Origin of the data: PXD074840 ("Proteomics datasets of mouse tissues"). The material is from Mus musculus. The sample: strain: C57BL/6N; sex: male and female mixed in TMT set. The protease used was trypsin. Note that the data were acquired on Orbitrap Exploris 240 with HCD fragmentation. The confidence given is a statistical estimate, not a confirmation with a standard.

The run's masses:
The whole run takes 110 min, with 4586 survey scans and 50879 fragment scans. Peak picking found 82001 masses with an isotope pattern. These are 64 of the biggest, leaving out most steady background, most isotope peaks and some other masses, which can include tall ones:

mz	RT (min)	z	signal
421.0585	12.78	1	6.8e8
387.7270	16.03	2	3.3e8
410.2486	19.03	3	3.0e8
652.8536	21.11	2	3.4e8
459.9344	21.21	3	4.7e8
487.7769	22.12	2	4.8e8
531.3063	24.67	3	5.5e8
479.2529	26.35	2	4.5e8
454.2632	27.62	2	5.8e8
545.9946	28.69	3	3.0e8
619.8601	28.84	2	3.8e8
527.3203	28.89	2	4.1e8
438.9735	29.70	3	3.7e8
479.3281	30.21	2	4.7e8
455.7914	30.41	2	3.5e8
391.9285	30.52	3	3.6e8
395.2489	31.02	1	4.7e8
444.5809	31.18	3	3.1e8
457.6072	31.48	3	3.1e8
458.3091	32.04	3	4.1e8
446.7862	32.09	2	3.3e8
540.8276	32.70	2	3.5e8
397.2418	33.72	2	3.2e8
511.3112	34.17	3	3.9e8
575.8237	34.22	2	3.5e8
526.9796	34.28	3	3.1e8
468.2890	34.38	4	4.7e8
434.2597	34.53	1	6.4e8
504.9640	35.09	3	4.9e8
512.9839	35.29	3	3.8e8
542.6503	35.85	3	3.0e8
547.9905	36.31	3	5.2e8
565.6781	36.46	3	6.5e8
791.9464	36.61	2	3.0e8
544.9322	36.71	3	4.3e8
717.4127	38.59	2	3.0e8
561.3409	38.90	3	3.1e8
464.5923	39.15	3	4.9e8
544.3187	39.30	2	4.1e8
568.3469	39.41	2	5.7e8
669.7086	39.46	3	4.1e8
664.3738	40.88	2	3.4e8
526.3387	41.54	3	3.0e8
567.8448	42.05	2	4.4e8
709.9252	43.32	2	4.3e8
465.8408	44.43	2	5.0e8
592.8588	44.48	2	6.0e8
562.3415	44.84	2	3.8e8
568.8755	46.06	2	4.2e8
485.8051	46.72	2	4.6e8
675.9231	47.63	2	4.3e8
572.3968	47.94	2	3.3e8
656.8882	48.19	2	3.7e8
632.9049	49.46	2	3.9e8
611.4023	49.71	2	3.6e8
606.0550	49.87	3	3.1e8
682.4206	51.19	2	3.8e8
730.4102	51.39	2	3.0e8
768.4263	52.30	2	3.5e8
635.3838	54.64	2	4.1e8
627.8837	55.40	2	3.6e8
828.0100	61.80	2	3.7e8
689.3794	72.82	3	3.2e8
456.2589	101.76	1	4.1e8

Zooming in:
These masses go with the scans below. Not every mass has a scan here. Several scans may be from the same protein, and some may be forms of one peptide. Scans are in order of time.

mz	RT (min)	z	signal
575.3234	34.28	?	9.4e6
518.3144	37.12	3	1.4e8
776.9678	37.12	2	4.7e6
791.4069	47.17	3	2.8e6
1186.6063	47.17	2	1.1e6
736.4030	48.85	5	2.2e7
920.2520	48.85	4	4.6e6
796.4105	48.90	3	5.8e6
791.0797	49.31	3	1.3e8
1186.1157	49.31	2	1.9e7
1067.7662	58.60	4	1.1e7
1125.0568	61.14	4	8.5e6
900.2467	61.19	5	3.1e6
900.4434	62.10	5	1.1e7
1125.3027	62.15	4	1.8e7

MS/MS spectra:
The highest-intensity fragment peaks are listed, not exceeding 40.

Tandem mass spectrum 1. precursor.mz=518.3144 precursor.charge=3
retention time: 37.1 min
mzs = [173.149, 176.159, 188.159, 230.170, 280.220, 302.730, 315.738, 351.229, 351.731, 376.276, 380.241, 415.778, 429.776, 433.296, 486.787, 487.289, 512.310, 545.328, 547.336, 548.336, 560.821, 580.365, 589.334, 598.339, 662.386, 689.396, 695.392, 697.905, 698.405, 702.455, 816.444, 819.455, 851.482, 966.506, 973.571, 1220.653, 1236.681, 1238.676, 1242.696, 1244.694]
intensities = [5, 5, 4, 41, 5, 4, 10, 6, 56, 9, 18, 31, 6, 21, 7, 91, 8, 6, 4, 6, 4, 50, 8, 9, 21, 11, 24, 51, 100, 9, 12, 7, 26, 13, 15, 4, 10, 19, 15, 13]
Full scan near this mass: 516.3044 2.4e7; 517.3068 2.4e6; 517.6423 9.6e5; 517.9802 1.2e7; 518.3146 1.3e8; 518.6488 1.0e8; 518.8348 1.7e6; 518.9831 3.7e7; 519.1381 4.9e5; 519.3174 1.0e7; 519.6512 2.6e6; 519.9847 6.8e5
Top candidate: (tmt)-K(tmt)DGVDFGK(tmt)
ID confidence: confident, 99%
Competing matches: none
From: Fructose-bisphosphate aldolase B (Aldob, Q91Y97)
Peaks accounted for: cleaved tag at 230.17 | b2 2+ at 351.73 | y1 at 376.28 | b3 2+ at 380.24 | b4 2+ at 429.78 | y2 at 433.30 | b5 2+ at 487.29 | p-H2O 3+ at 512.31 | b6 2+ at 560.82 | y3 at 580.37 | b7 2+ at 589.33 | y4 at 695.39 | b2 at 702.46 | y6 at 851.48 | y7 at 966.51 | b5 at 973.57

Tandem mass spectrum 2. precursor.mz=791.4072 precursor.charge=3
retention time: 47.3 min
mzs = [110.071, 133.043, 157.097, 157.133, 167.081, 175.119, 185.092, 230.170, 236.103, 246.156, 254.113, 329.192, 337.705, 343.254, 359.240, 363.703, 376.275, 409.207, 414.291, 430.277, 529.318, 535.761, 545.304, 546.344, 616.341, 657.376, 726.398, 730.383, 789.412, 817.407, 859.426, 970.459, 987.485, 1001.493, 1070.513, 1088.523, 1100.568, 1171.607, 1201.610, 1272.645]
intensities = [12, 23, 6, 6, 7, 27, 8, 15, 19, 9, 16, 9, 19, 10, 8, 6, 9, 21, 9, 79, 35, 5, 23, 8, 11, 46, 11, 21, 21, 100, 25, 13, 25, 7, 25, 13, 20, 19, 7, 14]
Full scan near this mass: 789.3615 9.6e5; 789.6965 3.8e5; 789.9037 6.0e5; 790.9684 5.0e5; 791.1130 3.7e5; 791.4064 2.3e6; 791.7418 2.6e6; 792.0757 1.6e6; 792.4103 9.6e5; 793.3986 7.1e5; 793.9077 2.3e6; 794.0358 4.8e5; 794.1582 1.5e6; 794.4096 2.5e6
Top candidate: (tmt)-IADQC(cam)PSSLAIQENAN(deam)ALAR
ID confidence: confident, 99%
Competing matches: none
From: Fructose-bisphosphate aldolase B (Aldob, Q91Y97)
Peaks accounted for: immonium C(cam) at 133.04 | int PS-CO at 157.10 | int PS-H2O at 167.08 | y1 at 175.12 | int PS at 185.09 | cleaved tag at 230.17 | y2 at 246.16 | b1 at 343.25 | y3 at 359.24 | b2 at 414.29 | y4 at 430.28 | b3 at 529.32 | y5 at 545.30 | y6 at 616.34 | b4 at 657.38 | y7 at 730.38 | a5 at 789.41 | b5 at 817.41 | y8 at 859.43 | y9-NH3 at 970.46 | y9 at 987.49 | b7 at 1001.49 | b8-H2O at 1070.51 | b8 at 1088.52 | y10 at 1100.57 | y11 at 1171.61 | b9 at 1201.61 | b10 at 1272.65

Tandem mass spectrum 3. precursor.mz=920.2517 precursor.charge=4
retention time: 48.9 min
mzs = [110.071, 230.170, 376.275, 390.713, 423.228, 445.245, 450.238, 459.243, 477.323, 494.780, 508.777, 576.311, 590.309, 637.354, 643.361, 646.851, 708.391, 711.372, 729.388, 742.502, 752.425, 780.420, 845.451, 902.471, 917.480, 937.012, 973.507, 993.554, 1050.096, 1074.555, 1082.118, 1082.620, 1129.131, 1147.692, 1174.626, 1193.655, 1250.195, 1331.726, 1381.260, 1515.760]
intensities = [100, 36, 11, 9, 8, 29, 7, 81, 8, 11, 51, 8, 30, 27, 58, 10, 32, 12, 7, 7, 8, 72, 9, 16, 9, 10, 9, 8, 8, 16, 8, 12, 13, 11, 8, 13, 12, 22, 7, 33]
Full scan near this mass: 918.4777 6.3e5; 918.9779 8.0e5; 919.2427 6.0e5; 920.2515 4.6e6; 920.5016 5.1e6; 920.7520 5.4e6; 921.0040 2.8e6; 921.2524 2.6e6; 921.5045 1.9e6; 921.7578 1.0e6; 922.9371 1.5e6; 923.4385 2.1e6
Top candidate: (tmt)-ALNDHHVYLEGTLLK(tmt)PNMVTAGHAC(cam)TK(tmt)
ID confidence: confident, 99%
Competing matches: none
From: Fructose-bisphosphate aldolase B (Aldob, Q91Y97)
Peaks accounted for: immonium H at 110.07 | cleaved tag at 230.17 | y1 at 376.28 | b5 2+ at 390.71 | y5 2+ at 423.23 | b6-H2O 2+ at 450.24 | b6 2+ at 459.24 | y2 at 477.32 | b7 2+ at 508.78 | b8 2+ at 590.31 | y3 at 637.35 | b4 at 643.36 | b9 2+ at 646.85 | y4 at 708.39 | b10 2+ at 711.37 | a5 at 752.43 | b5 at 780.42 | y5 at 845.45 | y6 at 902.47 | b6 at 917.48 | y13 2+ at 937.01 | y7 at 973.51 | y14 2+ at 993.55 | y15 2+ at 1050.10 | y8 at 1074.56 | b15 2+ at 1082.12 | b15 2+ 13C at 1082.62 | y17 2+ at 1129.13 | y18 2+ at 1193.66 | y19 2+ at 1250.20 | y20 2+ at 1331.73 | y21 2+ at 1381.26 | y12 at 1515.76

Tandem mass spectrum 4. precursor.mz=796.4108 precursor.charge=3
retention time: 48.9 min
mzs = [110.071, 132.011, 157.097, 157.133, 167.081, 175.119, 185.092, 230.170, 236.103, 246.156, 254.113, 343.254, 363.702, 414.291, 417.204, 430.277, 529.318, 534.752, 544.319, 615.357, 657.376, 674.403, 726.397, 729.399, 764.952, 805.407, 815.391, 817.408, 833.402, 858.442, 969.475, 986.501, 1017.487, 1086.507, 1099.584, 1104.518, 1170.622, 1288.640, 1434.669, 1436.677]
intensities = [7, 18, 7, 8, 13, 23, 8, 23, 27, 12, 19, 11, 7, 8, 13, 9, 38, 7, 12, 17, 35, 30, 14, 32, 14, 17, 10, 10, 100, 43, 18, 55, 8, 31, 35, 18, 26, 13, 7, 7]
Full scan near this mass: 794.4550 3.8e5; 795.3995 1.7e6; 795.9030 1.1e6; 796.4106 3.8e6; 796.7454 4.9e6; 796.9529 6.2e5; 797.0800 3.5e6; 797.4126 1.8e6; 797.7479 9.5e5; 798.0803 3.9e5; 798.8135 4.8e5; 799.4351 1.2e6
Relative to scan 2, this peptide measures about 15.01 Da heavier. Recurring here: that scan's b1, b2, b3, b4, b5, y1, y2 and y4.
Top candidate: (tmt)-IADQC(cam)P(ox)SSLAIQENANALAR
ID confidence: likely, 70%
Competing matches: something unlisted (unlikely, 30%)
From: Fructose-bisphosphate aldolase B (Aldob, Q91Y97), if the peptide is right
Peaks accounted for: y1 at 175.12 | cleaved tag at 230.17 | y2 at 246.16 | b1 at 343.25 | b2 at 414.29 | y4 at 430.28 | b3 at 529.32 | y5 at 544.32 | y6 at 615.36 | b4 at 657.38 | y7 at 729.40 | b5 at 817.41 | y8 at 858.44 | y9-NH3 at 969.48 | y9 at 986.50 | b7 at 1017.49 | b8-H2O at 1086.51 | y10 at 1099.58 | b8 at 1104.52 | y11 at 1170.62 | b10 at 1288.64

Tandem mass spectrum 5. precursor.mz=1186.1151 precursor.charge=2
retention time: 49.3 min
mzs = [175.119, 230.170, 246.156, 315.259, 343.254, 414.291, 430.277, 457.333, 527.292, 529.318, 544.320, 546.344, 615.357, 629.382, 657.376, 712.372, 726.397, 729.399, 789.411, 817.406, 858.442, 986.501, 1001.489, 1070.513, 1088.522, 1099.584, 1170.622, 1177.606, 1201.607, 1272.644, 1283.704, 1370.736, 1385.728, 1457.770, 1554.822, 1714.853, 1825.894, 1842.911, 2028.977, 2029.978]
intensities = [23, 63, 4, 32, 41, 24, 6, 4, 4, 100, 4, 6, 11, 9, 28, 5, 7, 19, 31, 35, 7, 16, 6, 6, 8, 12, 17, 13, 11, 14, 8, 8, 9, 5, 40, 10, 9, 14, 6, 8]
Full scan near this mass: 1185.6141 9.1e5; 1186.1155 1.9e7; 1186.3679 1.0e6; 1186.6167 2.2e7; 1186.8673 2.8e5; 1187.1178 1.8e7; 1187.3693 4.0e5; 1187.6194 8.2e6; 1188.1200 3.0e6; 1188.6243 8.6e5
Relative to scan 2, this peptide measures about 0.98 Da lighter. Shared peaks include scan 2's b5, b7, b8, b9, b10, y1, y2 and y4. Shifted by that mass: scan 2's y5 to 544.32, y6 to 615.36, y7 to 729.40, y8 to 858.44, y9 to 986.50.
Top candidate: (tmt)-IADQC(cam)PSSLAIQENANALAR
ID confidence: confident, 99%
Competing matches: none
From: Fructose-bisphosphate aldolase B (Aldob, Q91Y97)
Peaks accounted for: y1 at 175.12 | cleaved tag at 230.17 | y2 at 246.16 | a1 at 315.26 | b1 at 343.25 | b2 at 414.29 | y4 at 430.28 | y5-NH3 at 527.29 | b3 at 529.32 | y5 at 544.32 | y6 at 615.36 | a4 at 629.38 | b4 at 657.38 | y7-NH3 at 712.37 | y7 at 729.40 | a5 at 789.41 | b5 at 817.41 | y8 at 858.44 | y9 at 986.50 | b7 at 1001.49 | b8-H2O at 1070.51 | b8 at 1088.52 | y10 at 1099.58 | y11 at 1170.62 | p-NH3 2+ at 1177.61 | b9 at 1201.61 | b10 at 1272.64 | y12 at 1283.70 | y13 at 1370.74 | b11 at 1385.73 | y14 at 1457.77 | y15 at 1554.82 | y16 at 1714.85 | y17-NH3 at 1825.89 | y17 at 1842.91 | y19 at 2028.98 | y19 13C at 2029.98

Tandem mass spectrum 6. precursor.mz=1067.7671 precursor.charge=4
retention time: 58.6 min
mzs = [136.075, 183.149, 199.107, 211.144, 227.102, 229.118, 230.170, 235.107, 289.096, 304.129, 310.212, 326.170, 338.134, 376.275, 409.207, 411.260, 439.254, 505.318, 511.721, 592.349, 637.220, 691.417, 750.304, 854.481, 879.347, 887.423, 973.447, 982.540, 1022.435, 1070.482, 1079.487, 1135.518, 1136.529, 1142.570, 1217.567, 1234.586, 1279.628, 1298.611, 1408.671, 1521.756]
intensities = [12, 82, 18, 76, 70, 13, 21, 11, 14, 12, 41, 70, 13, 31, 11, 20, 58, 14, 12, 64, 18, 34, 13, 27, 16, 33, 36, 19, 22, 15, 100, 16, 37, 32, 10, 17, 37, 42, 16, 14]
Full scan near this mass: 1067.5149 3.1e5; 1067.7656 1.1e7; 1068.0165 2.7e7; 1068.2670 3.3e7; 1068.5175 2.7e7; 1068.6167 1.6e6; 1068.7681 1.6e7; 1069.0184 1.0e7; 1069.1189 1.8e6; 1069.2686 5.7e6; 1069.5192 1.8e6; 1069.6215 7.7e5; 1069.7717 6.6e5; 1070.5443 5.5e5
Top candidate: YASIC(cam)QQNGLVPIVEPEVLPDGDHDLEHC(cam)QYVSEK(tmt)
ID confidence: confident, 99%
Competing matches: none
From: Fructose-bisphosphate aldolase B (Aldob, Q91Y97)
Peaks accounted for: immonium Y at 136.08 | int PI-CO at 183.15 | int EP-CO at 199.11 | int PI at 211.14 | int EP at 227.10 | int VE at 229.12 | cleaved tag at 230.17 | b2 at 235.11 | int C(cam)Q at 289.10 | b3-H2O at 304.13 | int LVP at 310.21 | int VEP at 326.17 | y1 at 376.28 | int PIVE at 439.25 | y2 at 505.32 | y3 at 592.35 | int PDGDHD at 637.22 | y4 at 691.42 | y5 at 854.48 | y12 2+ at 887.42 | y14 2+ at 973.45 | y6 at 982.54 | b9 at 1022.44 | y16-H2O 2+ at 1070.48 | y16 2+ at 1079.49 | b10 at 1135.52 | y7 at 1142.57 | b11-NH3 at 1217.57 | b11 at 1234.59 | y8 at 1279.63 | y20 2+ at 1298.61 | y9 at 1408.67 | y10 at 1521.76

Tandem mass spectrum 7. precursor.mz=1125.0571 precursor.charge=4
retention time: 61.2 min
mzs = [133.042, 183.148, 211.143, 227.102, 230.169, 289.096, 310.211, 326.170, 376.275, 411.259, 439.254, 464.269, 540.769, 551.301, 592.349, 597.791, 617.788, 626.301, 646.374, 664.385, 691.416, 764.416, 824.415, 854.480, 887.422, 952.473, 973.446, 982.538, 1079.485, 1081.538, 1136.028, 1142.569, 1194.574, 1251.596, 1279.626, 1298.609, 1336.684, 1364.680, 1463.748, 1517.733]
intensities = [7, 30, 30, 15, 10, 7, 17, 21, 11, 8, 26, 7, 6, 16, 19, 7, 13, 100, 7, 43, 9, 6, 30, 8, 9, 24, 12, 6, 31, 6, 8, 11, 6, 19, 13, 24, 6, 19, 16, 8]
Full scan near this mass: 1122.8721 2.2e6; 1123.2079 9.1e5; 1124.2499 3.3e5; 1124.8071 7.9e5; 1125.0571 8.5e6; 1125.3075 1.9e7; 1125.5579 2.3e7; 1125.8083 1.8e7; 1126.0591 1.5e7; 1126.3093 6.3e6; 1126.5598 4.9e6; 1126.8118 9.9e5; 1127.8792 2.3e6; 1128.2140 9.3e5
Against scan 6, this peptide measures about 229.16 Da heavier. Shared peaks include scan 6's y5, y6, y7, y8, y12 2+, y14 2+, y16 2+ and y20 2+. Moved by the same mass: that scan's b2 to 464.27, b9 to 1251.60, b10 to 1364.68, b11 to 1463.75.
Top candidate: (tmt)-YASIC(cam)QQNGLVPIVEPEVLPDGDHDLEHC(cam)QYVSEK(tmt)
ID confidence: confident, 99%
Competing matches: none
From: Fructose-bisphosphate aldolase B (Aldob, Q91Y97)
Peaks accounted for: immonium C(cam) at 133.04 | int PI-CO at 183.15 | int PI at 211.14 | int EP at 227.10 | cleaved tag at 230.17 | int C(cam)Q at 289.10 | int LVP at 310.21 | int VEP at 326.17 | y1 at 376.28 | int PIVE at 439.25 | b2 at 464.27 | b3 at 551.30 | y3 at 592.35 | b4-H2O at 646.37 | b4 at 664.39 | y4 at 691.42 | b5 at 824.42 | y5 at 854.48 | y12 2+ at 887.42 | b6 at 952.47 | y14 2+ at 973.45 | y6 at 982.54 | y16 2+ at 1079.49 | y17 2+ at 1136.03 | y7 at 1142.57 | b8 at 1194.57 | b9 at 1251.60 | y8 at 1279.63 | y20 2+ at 1298.61 | a10 at 1336.68 | b10 at 1364.68 | b11 at 1463.75 | y24 2+ at 1517.73

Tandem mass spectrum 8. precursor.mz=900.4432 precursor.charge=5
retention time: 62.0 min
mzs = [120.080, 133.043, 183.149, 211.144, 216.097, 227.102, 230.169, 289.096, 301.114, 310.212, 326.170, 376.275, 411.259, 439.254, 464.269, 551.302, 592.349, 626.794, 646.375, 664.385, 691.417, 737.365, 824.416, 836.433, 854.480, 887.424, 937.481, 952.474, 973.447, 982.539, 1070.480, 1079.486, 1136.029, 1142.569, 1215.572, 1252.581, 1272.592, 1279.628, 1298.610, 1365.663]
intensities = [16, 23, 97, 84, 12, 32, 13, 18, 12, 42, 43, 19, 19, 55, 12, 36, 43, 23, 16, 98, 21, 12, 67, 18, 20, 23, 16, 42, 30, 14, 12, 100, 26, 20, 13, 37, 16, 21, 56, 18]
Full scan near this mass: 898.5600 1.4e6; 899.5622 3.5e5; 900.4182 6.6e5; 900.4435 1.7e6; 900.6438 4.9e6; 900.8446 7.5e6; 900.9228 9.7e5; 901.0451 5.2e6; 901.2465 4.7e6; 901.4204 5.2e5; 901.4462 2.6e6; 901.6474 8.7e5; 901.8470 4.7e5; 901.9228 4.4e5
Relative to scan 7, this peptide measures about 0.98 Da heavier. The peaks in common include scan 7's y6, y7, y8, y12 2+, y14 2+, y16 2+, y17 2+ and y20 2+. Moved by the same mass: that scan's b9 to 1252.58, b10 to 1365.66.
Top candidate: (tmt)-YASIC(cam)QQN(deam)GLVPIVEPEVLPDGDHDLEHC(cam)QYVSEK(tmt)
ID confidence: probable, 95%
Competing matches: none
From: Fructose-bisphosphate aldolase B (Aldob, Q91Y97)
Peaks accounted for: immonium C(cam) at 133.04 | int PI-CO at 183.15 | int PI at 211.14 | int EP at 227.10 | cleaved tag at 230.17 | int C(cam)Q at 289.10 | int QN(deam)G at 301.11 | int LVP at 310.21 | int VEP at 326.17 | y1 at 376.28 | int PIVE at 439.25 | b2 at 464.27 | b3 at 551.30 | y3 at 592.35 | b4-H2O at 646.38 | b4 at 664.39 | y4 at 691.42 | b5 at 824.42 | y5 at 854.48 | y12 2+ at 887.42 | b6 at 952.47 | y14 2+ at 973.45 | y6 at 982.54 | y16-H2O 2+ at 1070.48 | y16 2+ at 1079.49 | y17 2+ at 1136.03 | y7 at 1142.57 | b30 3+ at 1215.57 | b9 at 1252.58 | y8 at 1279.63 | y20 2+ at 1298.61 | b10 at 1365.66

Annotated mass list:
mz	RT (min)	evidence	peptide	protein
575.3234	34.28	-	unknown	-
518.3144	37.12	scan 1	(tmt)-K(tmt)DGVDFGK(tmt)	Aldob
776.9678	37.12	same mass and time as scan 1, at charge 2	(tmt)-K(tmt)DGVDFGK(tmt)	Aldob
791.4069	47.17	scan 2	(tmt)-IADQC(cam)PSSLAIQENAN(deam)ALAR	Aldob
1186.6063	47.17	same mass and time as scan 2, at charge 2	(tmt)-IADQC(cam)PSSLAIQENAN(deam)ALAR	Aldob
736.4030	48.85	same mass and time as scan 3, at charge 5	(tmt)-ALNDHHVYLEGTLLK(tmt)PNMVTAGHAC(cam)TK(tmt)	Aldob
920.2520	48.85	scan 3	(tmt)-ALNDHHVYLEGTLLK(tmt)PNMVTAGHAC(cam)TK(tmt)	Aldob
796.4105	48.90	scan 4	(tmt)-IADQC(cam)P(ox)SSLAIQENANALAR (uncertain)	Aldob, if the peptide is right
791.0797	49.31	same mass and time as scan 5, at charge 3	(tmt)-IADQC(cam)PSSLAIQENANALAR	Aldob
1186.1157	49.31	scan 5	(tmt)-IADQC(cam)PSSLAIQENANALAR	Aldob
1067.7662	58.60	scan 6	YASIC(cam)QQNGLVPIVEPEVLPDGDHDLEHC(cam)QYVSEK(tmt)	Aldob
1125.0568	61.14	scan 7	(tmt)-YASIC(cam)QQNGLVPIVEPEVLPDGDHDLEHC(cam)QYVSEK(tmt)	Aldob
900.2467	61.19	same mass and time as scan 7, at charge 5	(tmt)-YASIC(cam)QQNGLVPIVEPEVLPDGDHDLEHC(cam)QYVSEK(tmt)	Aldob
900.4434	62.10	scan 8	(tmt)-YASIC(cam)QQN(deam)GLVPIVEPEVLPDGDHDLEHC(cam)QYVSEK(tmt)	Aldob
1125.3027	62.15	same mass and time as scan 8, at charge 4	(tmt)-YASIC(cam)QQN(deam)GLVPIVEPEVLPDGDHDLEHC(cam)QYVSEK(tmt)	Aldob

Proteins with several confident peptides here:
- Scans 1, 2, 3, 5, 6, 7 and 8: 4 peptides of Fructose-bisphosphate aldolase B (Aldob, Q91Y97). These scans cover residues 140-147, 154-208 and 216-242 of its 364 residues. Scan 4 may belong here too.